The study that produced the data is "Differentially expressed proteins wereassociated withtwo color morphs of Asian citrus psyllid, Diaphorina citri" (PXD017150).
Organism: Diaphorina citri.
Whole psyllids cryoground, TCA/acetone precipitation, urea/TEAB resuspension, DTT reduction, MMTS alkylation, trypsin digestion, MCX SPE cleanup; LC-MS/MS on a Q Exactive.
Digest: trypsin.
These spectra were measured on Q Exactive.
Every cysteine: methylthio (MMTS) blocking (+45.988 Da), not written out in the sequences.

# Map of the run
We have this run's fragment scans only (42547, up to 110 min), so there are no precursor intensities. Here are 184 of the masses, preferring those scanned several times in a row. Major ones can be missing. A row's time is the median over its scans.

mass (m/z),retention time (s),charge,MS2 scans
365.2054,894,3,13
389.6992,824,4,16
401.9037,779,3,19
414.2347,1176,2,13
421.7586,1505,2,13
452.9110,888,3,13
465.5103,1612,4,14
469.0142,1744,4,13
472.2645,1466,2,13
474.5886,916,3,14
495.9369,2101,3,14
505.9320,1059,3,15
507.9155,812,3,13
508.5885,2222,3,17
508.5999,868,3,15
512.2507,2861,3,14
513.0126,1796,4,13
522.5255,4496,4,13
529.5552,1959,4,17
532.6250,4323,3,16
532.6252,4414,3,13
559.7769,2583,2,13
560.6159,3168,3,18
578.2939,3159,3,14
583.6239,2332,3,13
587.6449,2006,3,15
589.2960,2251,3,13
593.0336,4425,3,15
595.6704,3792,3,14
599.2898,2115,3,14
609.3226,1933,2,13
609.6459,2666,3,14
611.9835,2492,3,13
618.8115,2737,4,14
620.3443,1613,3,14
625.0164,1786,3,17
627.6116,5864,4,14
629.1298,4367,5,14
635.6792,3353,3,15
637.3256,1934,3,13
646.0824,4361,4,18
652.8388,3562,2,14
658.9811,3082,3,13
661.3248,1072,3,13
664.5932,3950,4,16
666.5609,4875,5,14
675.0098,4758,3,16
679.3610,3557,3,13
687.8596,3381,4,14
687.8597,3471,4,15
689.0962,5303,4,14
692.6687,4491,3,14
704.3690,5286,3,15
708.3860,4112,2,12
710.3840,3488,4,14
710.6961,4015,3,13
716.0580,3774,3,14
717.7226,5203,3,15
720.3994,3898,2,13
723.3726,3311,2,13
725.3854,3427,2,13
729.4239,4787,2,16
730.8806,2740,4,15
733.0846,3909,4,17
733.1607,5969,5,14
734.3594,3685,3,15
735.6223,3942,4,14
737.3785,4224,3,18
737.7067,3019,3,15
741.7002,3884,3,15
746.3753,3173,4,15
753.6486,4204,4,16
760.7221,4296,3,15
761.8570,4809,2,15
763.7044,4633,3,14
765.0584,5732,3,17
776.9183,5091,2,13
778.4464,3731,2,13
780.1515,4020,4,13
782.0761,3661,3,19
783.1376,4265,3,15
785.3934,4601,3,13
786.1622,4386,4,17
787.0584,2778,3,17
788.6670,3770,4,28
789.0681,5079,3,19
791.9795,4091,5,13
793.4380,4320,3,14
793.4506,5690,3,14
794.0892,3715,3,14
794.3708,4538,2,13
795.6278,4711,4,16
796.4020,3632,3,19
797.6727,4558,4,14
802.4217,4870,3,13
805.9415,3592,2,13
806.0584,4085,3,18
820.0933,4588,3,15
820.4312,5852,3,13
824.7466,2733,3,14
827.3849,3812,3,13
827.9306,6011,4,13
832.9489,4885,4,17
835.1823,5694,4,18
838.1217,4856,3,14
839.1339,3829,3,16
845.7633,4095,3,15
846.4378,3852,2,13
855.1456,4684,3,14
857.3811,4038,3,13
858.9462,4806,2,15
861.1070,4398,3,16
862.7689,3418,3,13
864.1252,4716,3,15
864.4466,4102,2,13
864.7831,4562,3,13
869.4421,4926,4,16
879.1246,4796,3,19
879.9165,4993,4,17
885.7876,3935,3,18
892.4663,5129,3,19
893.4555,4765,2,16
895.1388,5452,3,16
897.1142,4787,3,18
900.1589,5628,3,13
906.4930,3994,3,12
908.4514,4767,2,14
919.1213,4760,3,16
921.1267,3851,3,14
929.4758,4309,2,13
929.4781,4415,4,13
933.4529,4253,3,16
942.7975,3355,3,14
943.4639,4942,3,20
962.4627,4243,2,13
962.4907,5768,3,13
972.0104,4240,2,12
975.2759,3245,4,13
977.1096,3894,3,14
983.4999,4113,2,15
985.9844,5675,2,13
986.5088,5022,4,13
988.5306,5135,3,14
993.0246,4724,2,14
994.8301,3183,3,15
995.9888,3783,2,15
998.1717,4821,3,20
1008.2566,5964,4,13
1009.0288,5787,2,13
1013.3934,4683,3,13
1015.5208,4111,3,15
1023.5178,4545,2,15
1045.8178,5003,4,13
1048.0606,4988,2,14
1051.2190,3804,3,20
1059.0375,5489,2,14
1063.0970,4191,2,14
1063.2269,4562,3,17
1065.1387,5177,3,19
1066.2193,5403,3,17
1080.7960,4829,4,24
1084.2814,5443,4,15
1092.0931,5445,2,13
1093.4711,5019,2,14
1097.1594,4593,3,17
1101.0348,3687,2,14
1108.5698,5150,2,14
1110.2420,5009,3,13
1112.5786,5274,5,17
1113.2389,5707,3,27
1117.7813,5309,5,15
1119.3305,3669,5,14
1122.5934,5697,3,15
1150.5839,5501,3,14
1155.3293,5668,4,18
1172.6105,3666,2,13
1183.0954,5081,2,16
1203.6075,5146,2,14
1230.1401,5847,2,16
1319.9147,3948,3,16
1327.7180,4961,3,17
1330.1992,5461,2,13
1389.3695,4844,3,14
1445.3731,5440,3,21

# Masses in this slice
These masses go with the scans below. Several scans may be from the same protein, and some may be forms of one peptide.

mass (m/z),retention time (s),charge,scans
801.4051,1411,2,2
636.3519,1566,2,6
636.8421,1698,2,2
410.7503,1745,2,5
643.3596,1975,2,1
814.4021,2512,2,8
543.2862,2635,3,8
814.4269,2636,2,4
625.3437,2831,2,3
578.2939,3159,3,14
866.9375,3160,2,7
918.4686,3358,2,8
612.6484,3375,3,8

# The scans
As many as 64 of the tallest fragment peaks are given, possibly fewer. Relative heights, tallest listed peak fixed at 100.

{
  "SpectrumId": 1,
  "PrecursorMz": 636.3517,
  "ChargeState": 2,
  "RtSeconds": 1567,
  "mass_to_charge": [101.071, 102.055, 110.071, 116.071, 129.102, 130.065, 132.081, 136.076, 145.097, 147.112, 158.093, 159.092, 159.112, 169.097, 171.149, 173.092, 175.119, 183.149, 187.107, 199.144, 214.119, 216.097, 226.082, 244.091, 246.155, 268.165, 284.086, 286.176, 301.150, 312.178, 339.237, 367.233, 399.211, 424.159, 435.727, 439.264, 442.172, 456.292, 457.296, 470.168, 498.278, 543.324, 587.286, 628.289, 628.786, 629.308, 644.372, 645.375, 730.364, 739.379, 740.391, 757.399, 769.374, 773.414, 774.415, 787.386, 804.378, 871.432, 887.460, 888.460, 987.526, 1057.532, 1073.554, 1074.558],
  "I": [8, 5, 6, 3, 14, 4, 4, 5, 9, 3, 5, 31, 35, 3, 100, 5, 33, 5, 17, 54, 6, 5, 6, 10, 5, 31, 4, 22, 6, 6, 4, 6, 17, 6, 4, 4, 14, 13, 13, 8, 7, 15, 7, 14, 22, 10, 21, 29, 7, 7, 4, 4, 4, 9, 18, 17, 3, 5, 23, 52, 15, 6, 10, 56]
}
Peak annotations: 175.119 is y1 +R, 246.155 is y2 +A, 456.292 is y4 +PI, 543.324 is y5 +S, 644.372 is y6 +T, 773.414 is y7 +E, 887.460 is y8 +N, 1073.554 is y10 +SV, 199.144 is b2 +VV, 286.176 is b3 +S, 158.093 is y1-NH3, 439.264 is y4-NH3, 268.165 is b3-H2O, 367.233 is b4-H2O, 171.149 is a2, 301.150 is SVN internal, 102.055 is Imm-E
Matches: {"VVSVNETSPIAR": 0.99}
From: Cytochrome b-c1 complex subunit 2, mitochondrial (LOC103510564, A0A3Q0J125)

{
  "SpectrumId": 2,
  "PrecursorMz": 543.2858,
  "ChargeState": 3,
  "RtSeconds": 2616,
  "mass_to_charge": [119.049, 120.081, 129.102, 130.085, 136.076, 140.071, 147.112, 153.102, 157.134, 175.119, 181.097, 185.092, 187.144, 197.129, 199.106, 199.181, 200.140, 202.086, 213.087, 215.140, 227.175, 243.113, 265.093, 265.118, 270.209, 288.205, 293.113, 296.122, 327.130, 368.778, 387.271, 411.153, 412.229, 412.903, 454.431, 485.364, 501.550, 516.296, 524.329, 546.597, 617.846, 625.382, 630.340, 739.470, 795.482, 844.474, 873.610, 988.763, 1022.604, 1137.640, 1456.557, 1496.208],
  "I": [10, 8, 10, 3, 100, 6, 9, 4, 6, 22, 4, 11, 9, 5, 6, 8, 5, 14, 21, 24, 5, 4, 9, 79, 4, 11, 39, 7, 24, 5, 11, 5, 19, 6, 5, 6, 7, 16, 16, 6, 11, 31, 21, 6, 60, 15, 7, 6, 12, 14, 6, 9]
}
Peak annotations: 175.119 is y1 +R, 288.205 is y2 +L, 387.271 is y3 +V, 524.329 is y4 +H, 625.382 is y5 +T, 795.482 is y7 +GI, 1022.604 is y9 +NL, 1137.640 is y10 +D, 617.846 is y11(2+) +P, 293.113 is b2 +YE, 265.118 is a2, 181.097 is TP-H2O internal, 185.092 is PD-CO internal, 187.144 is IT-CO internal, 197.129 is IT-H2O internal, 199.106 is TP internal, 213.087 is PD internal, 215.140 is IT internal, 327.130 is PDN internal, 136.076 is Imm-Y
Matches: {"YETPDNLGITHVLR": 0.99}
From: Cytochrome b-c1 complex subunit 2, mitochondrial (LOC103510564, A0A3Q0J125)

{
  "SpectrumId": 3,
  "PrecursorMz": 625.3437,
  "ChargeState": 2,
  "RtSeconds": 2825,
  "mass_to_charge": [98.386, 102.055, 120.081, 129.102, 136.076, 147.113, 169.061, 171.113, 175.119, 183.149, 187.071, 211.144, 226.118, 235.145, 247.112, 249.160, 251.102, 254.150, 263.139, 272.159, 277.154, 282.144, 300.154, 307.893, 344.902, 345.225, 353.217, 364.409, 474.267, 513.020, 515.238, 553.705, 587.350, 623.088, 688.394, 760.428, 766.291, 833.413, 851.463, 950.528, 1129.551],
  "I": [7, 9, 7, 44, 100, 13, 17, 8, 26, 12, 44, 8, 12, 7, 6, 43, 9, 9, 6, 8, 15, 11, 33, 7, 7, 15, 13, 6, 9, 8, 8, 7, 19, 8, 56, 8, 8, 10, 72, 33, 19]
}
Peak annotations: 175.119 is y1 +R, 345.225 is y3 +AV, 474.267 is y4 +E, 587.350 is y5 +I, 688.394 is y6 +T, 851.463 is y7 +Y, 950.528 is y8 +V, 187.071 is b2 +EG, 300.154 is b3 +I, 169.061 is b2-H2O, 282.144 is b3-H2O, 102.055 is a1, 272.159 is a3, 171.113 is GI internal, 235.145 is VY-CO internal, 263.139 is VY internal, 136.076 is Imm-Y
Matches: {"EGIVYTIEAVR": 0.99}
From: Cytochrome b-c1 complex subunit 2, mitochondrial (LOC103510564, A0A3Q0J125)

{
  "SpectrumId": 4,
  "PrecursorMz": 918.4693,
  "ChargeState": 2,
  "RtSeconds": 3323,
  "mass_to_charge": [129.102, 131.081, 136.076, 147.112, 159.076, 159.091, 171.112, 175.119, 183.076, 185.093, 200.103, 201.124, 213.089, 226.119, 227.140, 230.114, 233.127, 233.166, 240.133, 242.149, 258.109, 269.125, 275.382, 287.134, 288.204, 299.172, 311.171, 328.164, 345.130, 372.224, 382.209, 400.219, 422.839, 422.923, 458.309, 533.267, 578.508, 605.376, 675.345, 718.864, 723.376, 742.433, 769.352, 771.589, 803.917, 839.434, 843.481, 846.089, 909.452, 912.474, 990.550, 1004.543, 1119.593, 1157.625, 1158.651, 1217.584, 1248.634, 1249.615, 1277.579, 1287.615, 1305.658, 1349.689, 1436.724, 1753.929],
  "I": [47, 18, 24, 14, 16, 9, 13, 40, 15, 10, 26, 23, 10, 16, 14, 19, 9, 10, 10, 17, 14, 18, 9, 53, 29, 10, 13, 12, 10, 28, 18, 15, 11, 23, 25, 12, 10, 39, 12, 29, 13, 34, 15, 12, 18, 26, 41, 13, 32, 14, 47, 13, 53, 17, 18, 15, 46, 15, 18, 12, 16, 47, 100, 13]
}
Peak annotations: 175.119 is y1 +R, 288.204 is y2 +I, 458.309 is y4 +GI, 605.376 is y5 +F, 742.433 is y6 +H, 843.481 is y7 +T, 990.550 is y8 +F, 1119.593 is y9 +E, 1248.634 is y10 +E, 1349.689 is y11 +T, 675.345 is y11(2+), 1436.724 is y12 +S, 718.864 is y12(2+), 803.917 is y14(2+) +GL, 839.434 is y15(2+) +A, 159.076 is b2 +SA, 230.114 is b3 +A, 287.134 is b4 +G, 400.219 is b5 +L, 269.125 is b4-H2O, 382.209 is b5-H2O, 131.081 is a2, 372.224 is a5, 909.452 is precursor-H2O(2+), 171.112 is GL internal, 200.103 is AAG internal, 201.124 is LS internal, 242.149 is AGL internal
Matches: {"SAAGLSTEEFTHFGIIR": 0.99}
From: Cytochrome b-c1 complex subunit 2, mitochondrial (LOC103510564, A0A3Q0J125)

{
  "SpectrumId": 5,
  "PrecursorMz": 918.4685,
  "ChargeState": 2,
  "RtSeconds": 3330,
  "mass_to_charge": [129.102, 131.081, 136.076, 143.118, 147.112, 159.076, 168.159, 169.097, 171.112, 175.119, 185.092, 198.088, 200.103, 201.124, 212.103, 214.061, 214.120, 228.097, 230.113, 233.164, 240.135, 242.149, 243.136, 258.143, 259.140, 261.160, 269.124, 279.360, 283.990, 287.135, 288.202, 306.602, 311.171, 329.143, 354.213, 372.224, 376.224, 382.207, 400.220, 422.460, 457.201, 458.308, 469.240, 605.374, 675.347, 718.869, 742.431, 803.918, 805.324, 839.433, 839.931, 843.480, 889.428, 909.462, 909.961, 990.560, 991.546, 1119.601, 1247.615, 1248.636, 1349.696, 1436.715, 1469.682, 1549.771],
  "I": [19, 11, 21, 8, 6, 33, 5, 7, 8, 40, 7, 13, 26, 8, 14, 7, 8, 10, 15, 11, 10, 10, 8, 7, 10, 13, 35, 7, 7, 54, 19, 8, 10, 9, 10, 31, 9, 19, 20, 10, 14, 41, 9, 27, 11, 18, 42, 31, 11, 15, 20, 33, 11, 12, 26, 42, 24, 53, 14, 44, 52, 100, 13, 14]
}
The same precursor as scan 4 and at about the same time. Recurring here: scan 4's y9, y10, y11, y11(2+), y12, y12(2+), y14(2+) and y15(2+).
Peak annotations: 175.119 is y1 +R, 288.202 is y2 +I, 458.308 is y4 +GI, 605.374 is y5 +F, 742.431 is y6 +H, 843.480 is y7 +T, 990.560 is y8 +F, 1119.601 is y9 +E, 1248.636 is y10 +E, 1349.696 is y11 +T, 675.347 is y11(2+), 1436.715 is y12 +S, 718.869 is y12(2+), 1549.771 is y13 +L, 803.918 is y14(2+) +G, 839.433 is y15(2+) +A, 159.076 is b2 +SA, 230.113 is b3 +A, 287.135 is b4 +G, 400.220 is b5 +L, 212.103 is b3-H2O, 269.124 is b4-H2O, 382.207 is b5-H2O, 469.240 is b6-H2O, 131.081 is a2, 259.140 is a4, 372.224 is a5, 909.462 is precursor-H2O(2+), 909.961 is precursor-NH3(2+), 143.118 is GL-CO internal, 171.112 is GL internal, 200.103 is AAG internal, 201.124 is LS internal, 240.135 is GLS-H2O internal, 242.149 is AGL internal, 258.143 is GLS internal, 839.931 is y15(2+)+i
Matches: {"SAAGLSTEEFTHFGIIR": 0.99}
From: Cytochrome b-c1 complex subunit 2, mitochondrial (LOC103510564, A0A3Q0J125)

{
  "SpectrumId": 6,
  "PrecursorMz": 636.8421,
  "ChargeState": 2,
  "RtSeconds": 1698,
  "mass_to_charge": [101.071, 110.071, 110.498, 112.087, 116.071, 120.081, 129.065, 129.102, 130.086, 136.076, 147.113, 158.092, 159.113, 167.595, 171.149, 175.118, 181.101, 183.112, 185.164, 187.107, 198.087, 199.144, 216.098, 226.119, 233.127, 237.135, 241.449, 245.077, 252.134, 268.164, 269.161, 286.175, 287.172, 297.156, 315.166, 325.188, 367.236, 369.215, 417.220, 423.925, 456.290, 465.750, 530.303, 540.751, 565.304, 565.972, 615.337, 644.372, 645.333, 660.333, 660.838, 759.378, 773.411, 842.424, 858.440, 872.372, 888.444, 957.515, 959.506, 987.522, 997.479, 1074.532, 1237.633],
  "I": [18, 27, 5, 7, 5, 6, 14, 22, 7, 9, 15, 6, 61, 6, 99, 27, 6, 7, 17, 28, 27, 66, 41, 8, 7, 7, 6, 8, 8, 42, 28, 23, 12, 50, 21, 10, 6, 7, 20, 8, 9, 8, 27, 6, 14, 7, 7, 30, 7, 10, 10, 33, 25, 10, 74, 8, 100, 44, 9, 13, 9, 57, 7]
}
Relative to scan 1, the neutral mass is about 0.98 Da heavier. Recurring here: scan 1's b2, b3, y1, y4, y6 and y7. Moved by the same mass: that scan's y8 to 888.444, y10 to 1074.532.
Peak annotations: 175.118 is y1 +R, 456.290 is y4 +PIA, 644.372 is y6 +TS, 773.411 is y7 +E, 888.444 is y8 +N[Deamidated], 987.522 is y9 +V, 1074.532 is y10 +S, 199.144 is b2 +VV, 286.175 is b3 +S, 158.092 is y1-NH3, 268.164 is b3-H2O, 367.236 is b4-H2O, 171.149 is a2, 369.215 is SPIA internal, 112.087 is Imm-R-NH3
Matches: {"VVSVN[Deamidated]ETSPIAR": 0.98}
From: Cytochrome b-c1 complex subunit 2, mitochondrial (LOC103510564, A0A3Q0J125)
Likely interfering peptide: GASVVVNDLGGQR, charge 2, m/z 636.34; its peaks: 129.065 is b2, 216.098 is b3, 315.166 is b4, 417.220 is y4, 530.303 is y5, 645.333 is y6, 858.440 is y8

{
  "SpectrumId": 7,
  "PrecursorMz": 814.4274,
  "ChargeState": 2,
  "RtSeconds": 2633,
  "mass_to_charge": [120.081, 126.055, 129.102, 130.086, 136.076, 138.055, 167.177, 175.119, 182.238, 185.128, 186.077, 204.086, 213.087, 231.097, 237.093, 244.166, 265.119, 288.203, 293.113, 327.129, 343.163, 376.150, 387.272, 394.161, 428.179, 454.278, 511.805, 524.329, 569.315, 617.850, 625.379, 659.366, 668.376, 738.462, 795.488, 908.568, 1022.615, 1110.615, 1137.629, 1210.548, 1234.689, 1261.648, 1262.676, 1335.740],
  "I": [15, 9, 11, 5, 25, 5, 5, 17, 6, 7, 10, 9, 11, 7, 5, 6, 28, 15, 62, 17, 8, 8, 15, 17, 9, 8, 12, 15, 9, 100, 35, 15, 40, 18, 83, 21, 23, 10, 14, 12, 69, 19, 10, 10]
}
Same neutral mass as scan 2, at another charge and at about the same time. The peaks in common include scan 2's y2, y3, y4, y5, y7, y9, y10 and y11(2+).
Peak annotations: 175.119 is y1 +R, 288.203 is y2 +L, 387.272 is y3 +V, 524.329 is y4 +H, 625.379 is y5 +T, 738.462 is y6 +I, 795.488 is y7 +G, 908.568 is y8 +L, 1022.615 is y9 +N, 511.805 is y9(2+), 1137.629 is y10 +D, 1234.689 is y11 +P, 617.850 is y11(2+), 1335.740 is y12 +T, 668.376 is y12(2+), 293.113 is b2 +YE, 394.161 is b3 +T, 659.366 is y12-H2O(2+), 376.150 is b3-H2O, 265.119 is a2, 213.087 is PD internal, 231.097 is ET internal, 327.129 is PDN internal, 343.163 is DNL internal, 428.179 is TPDN internal, 136.076 is Imm-Y
Matches: {"YETPDNLGITHVLR": 0.99}
From: Cytochrome b-c1 complex subunit 2, mitochondrial (LOC103510564, A0A3Q0J125)

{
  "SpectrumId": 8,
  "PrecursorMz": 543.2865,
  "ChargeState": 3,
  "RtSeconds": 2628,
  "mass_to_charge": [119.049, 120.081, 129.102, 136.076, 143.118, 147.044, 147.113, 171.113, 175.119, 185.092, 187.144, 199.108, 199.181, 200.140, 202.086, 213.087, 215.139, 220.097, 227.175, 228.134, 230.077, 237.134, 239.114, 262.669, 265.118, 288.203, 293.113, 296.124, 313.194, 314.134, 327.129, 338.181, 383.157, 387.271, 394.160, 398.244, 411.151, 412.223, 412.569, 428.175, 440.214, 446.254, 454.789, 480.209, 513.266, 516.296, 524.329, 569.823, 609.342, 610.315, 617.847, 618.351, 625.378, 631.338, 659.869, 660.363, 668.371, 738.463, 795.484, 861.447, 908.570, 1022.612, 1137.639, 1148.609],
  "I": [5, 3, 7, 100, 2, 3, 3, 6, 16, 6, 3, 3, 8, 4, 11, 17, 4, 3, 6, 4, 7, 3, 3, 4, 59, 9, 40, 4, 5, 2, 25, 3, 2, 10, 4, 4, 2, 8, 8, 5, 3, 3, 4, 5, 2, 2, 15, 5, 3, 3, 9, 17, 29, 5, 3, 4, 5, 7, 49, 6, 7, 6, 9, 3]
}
The same precursor as scan 2 and at about the same time. The peaks in common include scan 2's y2, y3, y4, y5, y7, y9, y10 and y11(2+).
Peak annotations: 175.119 is y1 +R, 288.203 is y2 +L, 387.271 is y3 +V, 524.329 is y4 +H, 262.669 is y4(2+), 625.378 is y5 +T, 313.194 is y5(2+), 738.463 is y6 +I, 795.484 is y7 +G, 398.244 is y7(2+), 908.570 is y8 +L, 454.789 is y8(2+), 1022.612 is y9 +N, 1137.639 is y10 +D, 617.847 is y11(2+) +P, 668.371 is y12(2+) +T, 293.113 is b2 +YE, 394.160 is b3 +T, 265.118 is a2, 143.118 is LG-CO internal, 171.113 is LG internal, 185.092 is PD-CO internal, 187.144 is IT-CO internal, 199.108 is TP internal, 200.140 is NL-CO internal, 213.087 is PD internal, 215.139 is IT internal, 228.134 is NL internal, 230.077 is DN internal, 237.134 is HV internal, 239.114 is TH internal, 296.124 is TPD-H2O internal, 314.134 is TPD internal, 327.129 is PDN internal, 338.181 is THV internal, 428.175 is TPDN internal, 440.214 is PDNL internal, 610.315 is PDNLGI internal, 136.076 is Imm-Y
Matches: {"YETPDNLGITHVLR": 0.99}
From: Cytochrome b-c1 complex subunit 2, mitochondrial (LOC103510564, A0A3Q0J125)

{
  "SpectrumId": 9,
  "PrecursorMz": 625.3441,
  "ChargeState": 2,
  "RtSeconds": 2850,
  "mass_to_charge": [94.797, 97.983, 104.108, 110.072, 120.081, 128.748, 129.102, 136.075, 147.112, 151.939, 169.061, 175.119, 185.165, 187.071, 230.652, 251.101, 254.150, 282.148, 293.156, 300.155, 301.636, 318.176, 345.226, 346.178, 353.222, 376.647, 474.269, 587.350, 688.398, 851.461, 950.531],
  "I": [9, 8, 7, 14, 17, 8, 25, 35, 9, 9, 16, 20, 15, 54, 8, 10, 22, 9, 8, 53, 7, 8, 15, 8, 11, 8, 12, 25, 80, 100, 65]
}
The same precursor as scan 3 and at about the same time. The peaks in common include scan 3's b3, y1, y3, y4, y5, y6, y7 and y8.
Peak annotations: 175.119 is y1 +R, 345.226 is y3 +AV, 474.269 is y4 +E, 587.350 is y5 +I, 688.398 is y6 +T, 851.461 is y7 +Y, 950.531 is y8 +V, 187.071 is b2 +EG, 300.155 is b3 +I, 169.061 is b2-H2O, 282.148 is b3-H2O, 136.075 is Imm-Y
Matches: {"EGIVYTIEAVR": 0.99}
From: Cytochrome b-c1 complex subunit 2, mitochondrial (LOC103510564, A0A3Q0J125)

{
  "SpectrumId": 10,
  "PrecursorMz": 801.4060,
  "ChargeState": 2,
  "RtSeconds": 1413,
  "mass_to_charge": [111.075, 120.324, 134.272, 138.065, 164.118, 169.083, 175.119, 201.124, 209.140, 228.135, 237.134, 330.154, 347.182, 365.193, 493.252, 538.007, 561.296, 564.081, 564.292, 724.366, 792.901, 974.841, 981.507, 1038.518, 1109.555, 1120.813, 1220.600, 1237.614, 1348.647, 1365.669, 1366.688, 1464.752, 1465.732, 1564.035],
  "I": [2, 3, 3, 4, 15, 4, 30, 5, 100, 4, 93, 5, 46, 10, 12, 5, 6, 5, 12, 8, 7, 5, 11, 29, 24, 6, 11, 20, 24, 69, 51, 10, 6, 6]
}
Peak annotations: 175.119 is y1 +R, 561.296 is y5, 724.366 is y6 +Y, 981.507 is y9 +GSL, 1038.518 is y10 +G, 1109.555 is y11 +A, 1237.614 is y12 +Q, 1365.669 is y13 +Q, 1464.752 is y14 +V, 237.134 is b2 +HV, 365.193 is b3 +Q, 493.252 is b4 +Q, 564.292 is b5 +A, 1220.600 is y12-NH3, 1348.647 is y13-NH3, 347.182 is b3-H2O, 209.140 is a2, 201.124 is SL internal, 228.135 is VQ internal
Matches: {"HVQQAGGSLYATVDR": 0.99}
From: Cytochrome b-c1 complex subunit 2, mitochondrial (LOC103510564, A0A3Q0J125)

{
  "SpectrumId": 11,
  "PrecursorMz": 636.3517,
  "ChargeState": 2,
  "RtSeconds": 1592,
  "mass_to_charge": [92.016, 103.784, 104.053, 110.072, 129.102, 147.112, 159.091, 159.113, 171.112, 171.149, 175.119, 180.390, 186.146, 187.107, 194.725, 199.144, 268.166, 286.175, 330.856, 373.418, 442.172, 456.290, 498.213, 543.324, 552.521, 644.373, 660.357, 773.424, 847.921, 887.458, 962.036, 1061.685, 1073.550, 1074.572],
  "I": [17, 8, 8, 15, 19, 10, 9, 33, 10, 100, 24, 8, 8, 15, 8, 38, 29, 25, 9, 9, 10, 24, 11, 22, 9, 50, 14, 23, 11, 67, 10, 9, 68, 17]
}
Same precursor as scan 1 and at about the same time. Shared peaks include scan 1's b2, b3, y1, y4, y5, y6, y8 and y10.
Peak annotations: 175.119 is y1 +R, 456.290 is y4 +PIA, 543.324 is y5 +S, 644.373 is y6 +T, 887.458 is y8 +NE, 1073.550 is y10 +SV, 199.144 is b2 +VV, 286.175 is b3 +S, 268.166 is b3-H2O, 171.149 is a2, 159.113 is VS-CO internal, 187.107 is VS internal
Matches: {"VVSVNETSPIAR": 0.99}
From: Cytochrome b-c1 complex subunit 2, mitochondrial (LOC103510564, A0A3Q0J125)

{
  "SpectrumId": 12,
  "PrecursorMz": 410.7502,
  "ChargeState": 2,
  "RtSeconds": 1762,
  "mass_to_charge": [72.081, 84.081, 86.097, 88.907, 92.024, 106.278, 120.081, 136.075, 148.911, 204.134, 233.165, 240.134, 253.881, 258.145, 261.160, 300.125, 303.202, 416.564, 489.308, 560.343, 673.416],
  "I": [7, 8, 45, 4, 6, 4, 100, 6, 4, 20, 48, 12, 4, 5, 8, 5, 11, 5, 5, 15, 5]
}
Peak annotations: 204.134 is y2 +GK, 303.202 is y3 +V, 489.308 is y5 +SV, 560.343 is y6 +A, 673.416 is y7 +L, 261.160 is b2 +FL, 233.165 is a2, 240.134 is ASV-H2O internal, 258.145 is ASV internal, 72.081 is Imm-V, 84.081 is Imm-K-NH3, 86.097 is Imm-L/I, 120.081 is Imm-F
Matches: {"FLASVVGK": 0.99}
From: Cytochrome b-c1 complex subunit 2, mitochondrial (LOC103510564, A0A3Q0J125)

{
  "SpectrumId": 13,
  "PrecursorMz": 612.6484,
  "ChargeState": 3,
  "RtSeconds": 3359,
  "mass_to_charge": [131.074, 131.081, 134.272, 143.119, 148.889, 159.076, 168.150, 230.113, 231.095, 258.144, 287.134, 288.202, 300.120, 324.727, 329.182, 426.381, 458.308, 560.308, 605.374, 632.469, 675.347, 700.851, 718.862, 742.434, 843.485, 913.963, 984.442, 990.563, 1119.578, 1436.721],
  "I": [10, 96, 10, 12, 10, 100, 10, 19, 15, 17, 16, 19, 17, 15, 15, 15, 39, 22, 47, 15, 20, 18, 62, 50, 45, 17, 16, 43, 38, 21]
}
Same neutral mass as scan 4, at another charge. Shared peaks include that scan's y5, y6, y7, y8, y9, y11(2+), y12 and y12(2+).
Peak annotations: 288.202 is y2 +IR, 458.308 is y4 +GI, 605.374 is y5 +F, 742.434 is y6 +H, 843.485 is y7 +T, 990.563 is y8 +F, 1119.578 is y9 +E, 560.308 is y9(2+), 675.347 is y11(2+) +TE, 1436.721 is y12 +S, 718.862 is y12(2+), 159.076 is b2 +SA, 230.113 is b3 +A, 287.134 is b4 +G, 131.081 is a2, 231.095 is TE internal, 258.144 is GLS internal, 329.182 is AGLS internal
Matches: {"SAAGLSTEEFTHFGIIR": 0.99}
From: Cytochrome b-c1 complex subunit 2, mitochondrial (LOC103510564, A0A3Q0J125)

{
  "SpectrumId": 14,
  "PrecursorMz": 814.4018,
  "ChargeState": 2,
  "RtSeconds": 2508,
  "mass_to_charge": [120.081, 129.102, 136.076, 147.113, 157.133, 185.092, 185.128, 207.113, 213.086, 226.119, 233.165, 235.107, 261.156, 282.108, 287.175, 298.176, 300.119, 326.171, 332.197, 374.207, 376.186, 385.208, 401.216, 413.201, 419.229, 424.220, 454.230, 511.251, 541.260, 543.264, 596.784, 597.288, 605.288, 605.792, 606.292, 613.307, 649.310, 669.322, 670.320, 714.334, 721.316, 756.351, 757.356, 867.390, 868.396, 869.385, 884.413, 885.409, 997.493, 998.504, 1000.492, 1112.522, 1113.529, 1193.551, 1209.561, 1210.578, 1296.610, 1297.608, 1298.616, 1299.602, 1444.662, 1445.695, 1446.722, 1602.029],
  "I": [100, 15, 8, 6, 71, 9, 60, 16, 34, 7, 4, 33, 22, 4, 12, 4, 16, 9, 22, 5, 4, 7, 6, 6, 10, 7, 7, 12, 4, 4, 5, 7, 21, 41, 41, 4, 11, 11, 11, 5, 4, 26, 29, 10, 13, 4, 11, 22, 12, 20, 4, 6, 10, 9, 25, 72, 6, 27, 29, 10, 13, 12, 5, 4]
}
Peak annotations: 147.113 is y1 +K, 261.156 is y2 +N, 424.220 is y3 +Y, 511.251 is y4 +S, 669.322 is y6 +GT, 756.351 is y7 +S, 884.413 is y8 +Q, 997.493 is y9 +I, 1112.522 is y10 +D, 1209.561 is y11 +P, 605.288 is y11(2+), 1296.610 is y12 +S, 185.128 is b2 +AL, 332.197 is b3 +F, 419.229 is b4 +S, 129.102 is y1-H2O, 867.390 is y8-NH3, 596.784 is y11-NH3(2+), 401.216 is b4-H2O, 998.504 is b10-H2O, 157.133 is a2, 185.092 is SP internal, 207.113 is FS-CO internal, 213.086 is PD internal, 235.107 is FS internal, 282.108 is SPD-H2O internal, 300.119 is SPD internal, 326.171 is PDI internal, 413.201 is SPDI internal, 454.230 is PDIQ internal, 541.260 is PDIQS internal, 120.081 is Imm-F, 136.076 is Imm-Y
Matches: {"ALFSPDIQSGTSYNK": 0.99}
From: Cytochrome b-c1 complex subunit 2, mitochondrial (LOC103510564, A0A3Q0J125)

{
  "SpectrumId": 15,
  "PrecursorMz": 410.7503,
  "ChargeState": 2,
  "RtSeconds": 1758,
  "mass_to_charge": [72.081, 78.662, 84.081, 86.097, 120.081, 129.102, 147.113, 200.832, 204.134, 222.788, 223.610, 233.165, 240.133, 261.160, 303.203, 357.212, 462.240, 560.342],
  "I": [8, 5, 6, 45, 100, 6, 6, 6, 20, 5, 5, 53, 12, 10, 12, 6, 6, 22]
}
The same precursor as scan 12 and at about the same time. Recurring here: scan 12's b2, y2, y3 and y6.
Peak annotations: 147.113 is y1 +K, 204.134 is y2 +G, 303.203 is y3 +V, 560.342 is y6 +ASV, 261.160 is b2 +FL, 129.102 is y1-H2O, 233.165 is a2, 357.212 is ASVV internal, 72.081 is Imm-V, 84.081 is Imm-K-NH3, 86.097 is Imm-L/I, 120.081 is Imm-F
Matches: {"FLASVVGK": 0.95}
From: Cytochrome b-c1 complex subunit 2, mitochondrial (LOC103510564, A0A3Q0J125)

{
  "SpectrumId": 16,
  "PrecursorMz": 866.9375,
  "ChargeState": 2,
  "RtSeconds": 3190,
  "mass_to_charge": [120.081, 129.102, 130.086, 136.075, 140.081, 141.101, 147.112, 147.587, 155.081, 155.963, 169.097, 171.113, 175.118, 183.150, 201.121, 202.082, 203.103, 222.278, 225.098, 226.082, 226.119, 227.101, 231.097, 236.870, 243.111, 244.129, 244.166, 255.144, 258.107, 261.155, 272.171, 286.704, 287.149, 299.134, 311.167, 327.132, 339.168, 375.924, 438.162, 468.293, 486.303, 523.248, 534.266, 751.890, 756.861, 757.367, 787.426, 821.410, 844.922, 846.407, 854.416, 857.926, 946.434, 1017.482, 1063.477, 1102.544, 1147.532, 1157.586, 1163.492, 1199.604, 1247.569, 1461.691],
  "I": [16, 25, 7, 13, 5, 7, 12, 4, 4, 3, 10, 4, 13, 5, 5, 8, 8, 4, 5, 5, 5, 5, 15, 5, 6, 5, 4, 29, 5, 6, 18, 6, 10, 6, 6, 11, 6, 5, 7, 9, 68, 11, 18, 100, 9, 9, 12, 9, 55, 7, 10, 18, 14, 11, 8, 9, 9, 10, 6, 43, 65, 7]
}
Peak annotations: 175.118 is y1 +R, 272.171 is y2 +P, 486.303 is y4 +LT, 787.426 is y7 +VSD, 1102.544 is y9 +WE, 1199.604 is y10 +P, 751.890 is y12(2+) +FR, 231.097 is b2 +TE, 534.266 is b4 +FR, 946.434 is b7 +PWE, 1247.569 is b10 +VSD, 1461.691 is b12 +LT, 255.144 is y2-NH3, 468.293 is y4-H2O, 203.103 is a2, 857.926 is precursor-H2O(2+), 120.081 is Imm-F
Matches: {"TEFRPWEVSDLTPR": 0.99}
From: Cytochrome b-c1 complex subunit 2, mitochondrial (LOC103510564, A0A3Q0J125)

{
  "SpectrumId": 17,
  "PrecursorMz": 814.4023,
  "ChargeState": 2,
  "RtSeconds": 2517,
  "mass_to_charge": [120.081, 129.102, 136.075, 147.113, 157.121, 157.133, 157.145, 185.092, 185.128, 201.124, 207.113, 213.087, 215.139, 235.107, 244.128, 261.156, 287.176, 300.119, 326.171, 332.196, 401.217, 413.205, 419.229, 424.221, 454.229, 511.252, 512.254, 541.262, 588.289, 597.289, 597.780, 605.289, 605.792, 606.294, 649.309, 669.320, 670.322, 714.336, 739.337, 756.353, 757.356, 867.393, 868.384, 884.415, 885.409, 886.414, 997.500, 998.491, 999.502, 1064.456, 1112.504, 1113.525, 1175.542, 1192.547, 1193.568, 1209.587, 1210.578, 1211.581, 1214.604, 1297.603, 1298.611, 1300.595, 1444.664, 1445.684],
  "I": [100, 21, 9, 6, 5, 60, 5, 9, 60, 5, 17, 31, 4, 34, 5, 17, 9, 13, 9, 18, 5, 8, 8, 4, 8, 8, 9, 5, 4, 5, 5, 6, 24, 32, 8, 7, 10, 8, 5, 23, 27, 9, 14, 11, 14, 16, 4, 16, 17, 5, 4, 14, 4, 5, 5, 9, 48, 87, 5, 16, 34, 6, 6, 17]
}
The same precursor as scan 14 and at about the same time. Shared peaks include scan 14's y3, y4, y6, y7, y8, y9, y11 and y11(2+).
Peak annotations: 147.113 is y1 +K, 261.156 is y2 +N, 424.221 is y3 +Y, 511.252 is y4 +S, 669.320 is y6 +GT, 756.353 is y7 +S, 884.415 is y8 +Q, 997.500 is y9 +I, 1209.587 is y11 +PD, 605.289 is y11(2+), 185.128 is b2 +AL, 332.196 is b3 +F, 419.229 is b4 +S, 129.102 is y1-H2O, 244.128 is y2-NH3, 739.337 is y7-NH3, 867.393 is y8-NH3, 1192.547 is y11-NH3, 401.217 is b4-H2O, 998.491 is b10-H2O, 157.133 is a2, 300.119 is SPD internal, 326.171 is PDI internal, 413.205 is SPDI internal, 454.229 is PDIQ internal, 541.262 is PDIQS internal, 120.081 is Imm-F, 136.075 is Imm-Y, 999.502 is b10-H2O+i
Matches: {"ALFSPDIQSGTSYNK": 0.99}
From: Cytochrome b-c1 complex subunit 2, mitochondrial (LOC103510564, A0A3Q0J125)

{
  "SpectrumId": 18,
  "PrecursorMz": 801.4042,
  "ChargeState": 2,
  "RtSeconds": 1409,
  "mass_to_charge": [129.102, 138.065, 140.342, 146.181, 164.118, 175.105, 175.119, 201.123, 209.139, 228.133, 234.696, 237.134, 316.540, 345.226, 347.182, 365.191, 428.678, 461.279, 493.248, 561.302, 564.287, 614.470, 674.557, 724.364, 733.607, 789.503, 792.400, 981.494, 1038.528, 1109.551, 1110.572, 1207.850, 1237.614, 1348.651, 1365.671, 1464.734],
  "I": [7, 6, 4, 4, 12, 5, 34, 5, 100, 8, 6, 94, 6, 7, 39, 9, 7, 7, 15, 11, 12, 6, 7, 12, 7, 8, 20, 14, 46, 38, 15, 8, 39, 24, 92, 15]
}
Same precursor as scan 10 and at about the same time. Shared peaks include that scan's y5, y6, y9, y10, y11, y12, y13 and y14.
Peak annotations: 175.119 is y1 +R, 561.302 is y5, 724.364 is y6 +Y, 981.494 is y9 +GSL, 1038.528 is y10 +G, 1109.551 is y11 +A, 1237.614 is y12 +Q, 1365.671 is y13 +Q, 1464.734 is y14 +V, 237.134 is b2 +HV, 365.191 is b3 +Q, 493.248 is b4 +Q, 564.287 is b5 +A, 1348.651 is y13-NH3, 347.182 is b3-H2O, 209.139 is a2, 792.400 is precursor-H2O(2+), 201.123 is SL internal, 228.133 is VQ internal
Matches: {"HVQQAGGSLYATVDR": 0.99}
From: Cytochrome b-c1 complex subunit 2, mitochondrial (LOC103510564, A0A3Q0J125)

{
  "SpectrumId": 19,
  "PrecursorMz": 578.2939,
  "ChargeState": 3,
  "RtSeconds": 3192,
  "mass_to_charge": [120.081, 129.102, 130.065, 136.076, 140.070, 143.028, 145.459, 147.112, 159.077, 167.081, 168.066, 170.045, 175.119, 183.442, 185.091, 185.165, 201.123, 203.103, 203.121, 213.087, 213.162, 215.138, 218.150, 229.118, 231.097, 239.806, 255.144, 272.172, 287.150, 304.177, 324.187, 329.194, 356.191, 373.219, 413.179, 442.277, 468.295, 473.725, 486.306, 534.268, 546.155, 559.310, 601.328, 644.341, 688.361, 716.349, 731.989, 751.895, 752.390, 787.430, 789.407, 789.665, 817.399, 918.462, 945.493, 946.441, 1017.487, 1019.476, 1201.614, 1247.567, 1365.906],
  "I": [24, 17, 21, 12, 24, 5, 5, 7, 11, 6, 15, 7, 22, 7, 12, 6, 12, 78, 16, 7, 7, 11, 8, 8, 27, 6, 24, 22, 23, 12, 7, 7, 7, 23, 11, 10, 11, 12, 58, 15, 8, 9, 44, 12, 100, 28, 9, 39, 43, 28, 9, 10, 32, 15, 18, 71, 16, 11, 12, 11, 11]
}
Same neutral mass as scan 16, at another charge and at about the same time. Shared peaks include that scan's b4, b7, b10, y1, y2, y4, y7 and y12(2+).
Peak annotations: 175.119 is y1 +R, 272.172 is y2 +P, 373.219 is y3 +T, 486.306 is y4 +L, 601.328 is y5 +D, 688.361 is y6 +S, 787.430 is y7 +V, 751.895 is y12(2+), 231.097 is b2 +TE, 534.268 is b4 +FR, 817.399 is b6 +PW, 946.441 is b7 +E, 473.725 is b7(2+), 1247.567 is b10 +VSD, 255.144 is y2-NH3, 356.191 is y3-NH3, 468.295 is y4-H2O, 213.087 is b2-H2O, 203.103 is a2, 789.407 is a6, 201.123 is EV-CO internal, 215.138 is LT internal, 229.118 is EV internal, 304.177 is FR internal, 413.179 is PWE internal, 120.081 is Imm-F, 752.390 is y12(2+)+i
Matches: {"TEFRPWEVSDLTPR": 0.99}
From: Cytochrome b-c1 complex subunit 2, mitochondrial (LOC103510564, A0A3Q0J125)

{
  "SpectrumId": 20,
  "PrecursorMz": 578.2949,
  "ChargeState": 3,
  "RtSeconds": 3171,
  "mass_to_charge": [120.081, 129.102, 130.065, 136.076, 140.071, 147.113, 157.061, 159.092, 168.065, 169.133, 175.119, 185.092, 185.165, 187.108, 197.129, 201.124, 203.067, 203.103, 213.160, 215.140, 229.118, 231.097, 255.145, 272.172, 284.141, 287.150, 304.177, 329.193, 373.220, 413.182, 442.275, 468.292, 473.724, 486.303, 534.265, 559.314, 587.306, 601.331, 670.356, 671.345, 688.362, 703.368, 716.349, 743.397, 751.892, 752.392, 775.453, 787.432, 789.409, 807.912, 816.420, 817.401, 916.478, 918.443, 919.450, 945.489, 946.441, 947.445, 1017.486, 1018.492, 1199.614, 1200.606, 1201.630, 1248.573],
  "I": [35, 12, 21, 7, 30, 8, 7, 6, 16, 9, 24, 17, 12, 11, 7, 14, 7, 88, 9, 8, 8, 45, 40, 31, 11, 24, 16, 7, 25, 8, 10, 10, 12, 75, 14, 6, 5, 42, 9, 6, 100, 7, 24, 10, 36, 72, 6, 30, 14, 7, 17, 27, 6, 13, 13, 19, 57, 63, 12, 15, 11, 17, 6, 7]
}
The same neutral mass as scan 16, at another charge and at about the same time. Recurring here: that scan's b4, b7, y1, y2, y4, y7, y10 and y12(2+).
Peak annotations: 175.119 is y1 +R, 272.172 is y2 +P, 373.220 is y3 +T, 486.303 is y4 +L, 601.331 is y5 +D, 688.362 is y6 +S, 787.432 is y7 +V, 916.478 is y8 +E, 1199.614 is y10 +PW, 751.892 is y12(2+) +FR, 816.420 is y13(2+) +E, 231.097 is b2 +TE, 534.265 is b4 +FR, 817.401 is b6 +PW, 946.441 is b7 +E, 473.724 is b7(2+), 255.145 is y2-NH3, 468.292 is y4-H2O, 670.356 is y6-H2O, 203.103 is a2, 789.409 is a6, 918.443 is a7, 187.108 is VS internal, 197.129 is LT-H2O internal, 201.124 is EV-CO internal, 203.067 is SD internal, 215.140 is LT internal, 229.118 is EV internal, 284.141 is PW internal, 304.177 is FR internal, 413.182 is PWE internal, 587.306 is FRPW internal, 120.081 is Imm-F, 159.092 is Imm-W, 919.450 is a7+i, 947.445 is b7+i
Matches: {"TEFRPWEVSDLTPR": 0.99}
From: Cytochrome b-c1 complex subunit 2, mitochondrial (LOC103510564, A0A3Q0J125)

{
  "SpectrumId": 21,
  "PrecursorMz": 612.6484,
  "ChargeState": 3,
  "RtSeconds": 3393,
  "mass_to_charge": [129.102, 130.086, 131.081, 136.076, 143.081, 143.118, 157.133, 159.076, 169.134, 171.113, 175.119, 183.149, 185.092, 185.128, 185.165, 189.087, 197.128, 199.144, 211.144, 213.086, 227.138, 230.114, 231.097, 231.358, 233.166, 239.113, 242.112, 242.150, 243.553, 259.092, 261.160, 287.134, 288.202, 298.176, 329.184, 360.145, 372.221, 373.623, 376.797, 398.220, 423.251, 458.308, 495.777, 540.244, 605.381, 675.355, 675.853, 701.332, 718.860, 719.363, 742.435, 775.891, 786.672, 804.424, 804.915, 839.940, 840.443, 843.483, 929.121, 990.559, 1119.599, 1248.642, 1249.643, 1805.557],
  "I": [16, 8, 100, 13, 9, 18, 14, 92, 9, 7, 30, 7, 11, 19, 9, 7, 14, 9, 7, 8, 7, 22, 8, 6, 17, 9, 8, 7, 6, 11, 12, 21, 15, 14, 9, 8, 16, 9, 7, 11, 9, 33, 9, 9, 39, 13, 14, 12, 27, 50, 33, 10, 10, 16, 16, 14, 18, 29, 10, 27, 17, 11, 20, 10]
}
The same precursor as scan 13. Shared peaks include that scan's y4, y5, y6, y7, y8, y9, y11(2+) and y12(2+).
Peak annotations: 175.119 is y1 +R, 288.202 is y2 +I, 458.308 is y4 +GI, 605.381 is y5 +F, 742.435 is y6 +H, 843.483 is y7 +T, 990.559 is y8 +F, 495.777 is y8(2+), 1119.599 is y9 +E, 1248.642 is y10 +E, 675.355 is y11(2+) +T, 718.860 is y12(2+) +S, 159.076 is b2 +SA, 230.114 is b3 +A, 287.134 is b4 +G, 131.081 is a2, 143.081 is AA internal, 143.118 is GL-CO internal, 171.113 is GL internal, 189.087 is ST internal, 213.086 is TE-H2O internal, 231.097 is TE internal, 239.113 is TH internal, 242.150 is AGL internal, 259.092 is EE internal, 329.184 is AGLS internal, 675.853 is y11(2+)+i
Matches: {"SAAGLSTEEFTHFGIIR": 0.99}
From: Cytochrome b-c1 complex subunit 2, mitochondrial (LOC103510564, A0A3Q0J125)

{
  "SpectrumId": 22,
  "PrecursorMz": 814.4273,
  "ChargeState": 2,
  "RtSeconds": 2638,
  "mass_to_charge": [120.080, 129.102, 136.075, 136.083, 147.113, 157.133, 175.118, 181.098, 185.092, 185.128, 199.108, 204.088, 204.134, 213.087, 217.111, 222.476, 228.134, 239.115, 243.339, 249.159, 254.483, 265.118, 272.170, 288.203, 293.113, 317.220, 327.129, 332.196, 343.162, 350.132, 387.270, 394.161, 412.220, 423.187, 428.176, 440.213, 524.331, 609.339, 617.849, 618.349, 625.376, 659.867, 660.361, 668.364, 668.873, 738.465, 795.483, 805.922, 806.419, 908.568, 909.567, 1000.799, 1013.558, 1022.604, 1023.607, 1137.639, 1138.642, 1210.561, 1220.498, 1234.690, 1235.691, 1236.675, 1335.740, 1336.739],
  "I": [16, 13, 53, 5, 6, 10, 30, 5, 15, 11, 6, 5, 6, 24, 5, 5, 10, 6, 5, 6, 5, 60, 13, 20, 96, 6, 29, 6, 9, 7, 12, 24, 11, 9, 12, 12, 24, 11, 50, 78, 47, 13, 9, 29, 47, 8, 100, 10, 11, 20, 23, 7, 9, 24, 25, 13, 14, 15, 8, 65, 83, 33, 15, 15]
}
Same precursor as scan 7 and at about the same time. Recurring here: that scan's y6, y7, y8, y9, y10, y11, y11(2+) and y12.
Peak annotations: 175.118 is y1 +R, 288.203 is y2 +L, 387.270 is y3 +V, 524.331 is y4 +H, 625.376 is y5 +T, 738.465 is y6 +I, 795.483 is y7 +G, 908.568 is y8 +L, 1022.604 is y9 +N, 1137.639 is y10 +D, 1234.690 is y11 +P, 617.849 is y11(2+), 1335.740 is y12 +T, 293.113 is b2 +YE, 394.161 is b3 +T, 609.339 is y11-NH3(2+), 265.118 is a2, 181.098 is TP-H2O internal, 185.092 is PD-CO internal, 199.108 is TP internal, 213.087 is PD internal, 228.134 is NL internal, 239.115 is TH internal, 327.129 is PDN internal, 343.162 is DNL internal, 428.176 is TPDN internal, 440.213 is PDNL internal, 136.075 is Imm-Y, 909.567 is y8+i, 1023.607 is y9+i, 1138.642 is y10+i, 1235.691 is y11+i, 1336.739 is y12+i
Matches: {"YETPDNLGITHVLR": 0.99}
From: Cytochrome b-c1 complex subunit 2, mitochondrial (LOC103510564, A0A3Q0J125)

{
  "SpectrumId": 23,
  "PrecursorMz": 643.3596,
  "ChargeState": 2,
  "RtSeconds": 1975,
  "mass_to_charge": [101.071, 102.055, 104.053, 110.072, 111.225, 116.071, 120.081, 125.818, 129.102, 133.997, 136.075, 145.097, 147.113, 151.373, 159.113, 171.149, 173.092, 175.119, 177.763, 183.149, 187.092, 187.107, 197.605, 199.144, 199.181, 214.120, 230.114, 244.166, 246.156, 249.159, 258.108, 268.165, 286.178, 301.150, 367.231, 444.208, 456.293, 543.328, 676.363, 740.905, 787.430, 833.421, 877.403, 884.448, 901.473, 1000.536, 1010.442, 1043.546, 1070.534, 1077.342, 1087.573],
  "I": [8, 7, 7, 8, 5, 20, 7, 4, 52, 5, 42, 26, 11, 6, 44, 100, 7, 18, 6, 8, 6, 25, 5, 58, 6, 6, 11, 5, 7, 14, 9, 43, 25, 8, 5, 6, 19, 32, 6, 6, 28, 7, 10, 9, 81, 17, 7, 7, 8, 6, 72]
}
Compared with scan 1, this peptide measures about 14.02 Da heavier. Shared peaks include that scan's b2, b3, y1, y2, y4 and y5. Shifted by that mass: that scan's y7 to 787.430, y8 to 901.473, y10 to 1087.573.
Peak annotations: 175.119 is y1 +R, 246.156 is y2 +A, 456.293 is y4 +PI, 543.328 is y5 +S, 787.430 is y7 +E[Methyl]T, 901.473 is y8 +N, 1000.536 is y9 +V, 1087.573 is y10 +S, 199.144 is b2 +VV, 286.178 is b3 +S, 884.448 is y8-NH3, 268.165 is b3-H2O, 367.231 is b4-H2O, 171.149 is a2, 159.113 is VS-CO internal, 187.107 is VS internal, 214.120 is VN internal, 230.114 is NE[Methyl]-CO internal, 258.108 is NE[Methyl] internal, 301.150 is SVN internal, 444.208 is SVNE[Methyl] internal
Matches: {"VVSVNE[Methyl]TSPIAR": 0.90}
From: Cytochrome b-c1 complex subunit 2, mitochondrial (LOC103510564, A0A3Q0J125)

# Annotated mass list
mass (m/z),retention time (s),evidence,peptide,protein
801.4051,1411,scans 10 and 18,HVQQAGGSLYATVDR,"Cytochrome b-c1 complex subunit 2, mitochondrial (A0A3Q0J125)"
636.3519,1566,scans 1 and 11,VVSVNETSPIAR,"Cytochrome b-c1 complex subunit 2, mitochondrial (A0A3Q0J125)"
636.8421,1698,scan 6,VVSVN[Deamidated]ETSPIAR,"Cytochrome b-c1 complex subunit 2, mitochondrial (A0A3Q0J125)"
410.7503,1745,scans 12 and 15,FLASVVGK,"Cytochrome b-c1 complex subunit 2, mitochondrial (A0A3Q0J125)"
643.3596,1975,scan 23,VVSVNE[Methyl]TSPIAR,"Cytochrome b-c1 complex subunit 2, mitochondrial (A0A3Q0J125)"
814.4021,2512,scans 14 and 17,ALFSPDIQSGTSYNK,"Cytochrome b-c1 complex subunit 2, mitochondrial (A0A3Q0J125)"
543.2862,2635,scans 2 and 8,YETPDNLGITHVLR,"Cytochrome b-c1 complex subunit 2, mitochondrial (A0A3Q0J125)"
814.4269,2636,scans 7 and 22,YETPDNLGITHVLR,"Cytochrome b-c1 complex subunit 2, mitochondrial (A0A3Q0J125)"
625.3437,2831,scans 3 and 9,EGIVYTIEAVR,"Cytochrome b-c1 complex subunit 2, mitochondrial (A0A3Q0J125)"
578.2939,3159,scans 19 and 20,TEFRPWEVSDLTPR,"Cytochrome b-c1 complex subunit 2, mitochondrial (A0A3Q0J125)"
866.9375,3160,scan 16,TEFRPWEVSDLTPR,"Cytochrome b-c1 complex subunit 2, mitochondrial (A0A3Q0J125)"
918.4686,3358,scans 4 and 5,SAAGLSTEEFTHFGIIR,"Cytochrome b-c1 complex subunit 2, mitochondrial (A0A3Q0J125)"
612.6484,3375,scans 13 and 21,SAAGLSTEEFTHFGIIR,"Cytochrome b-c1 complex subunit 2, mitochondrial (A0A3Q0J125)"

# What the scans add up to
- Scans 1, 2, 3, 4, 5, 6, 7, 8, 9, 10, 11, 12, 13, 14, 15, 16, 17, 18, 19, 20, 21, 22 and 23: 8 peptides of Cytochrome b-c1 complex subunit 2, mitochondrial (LOC103510564, A0A3Q0J125). These scans cover residues 26-40, 43-54, 65-121 and 130-151 of its 385 residues.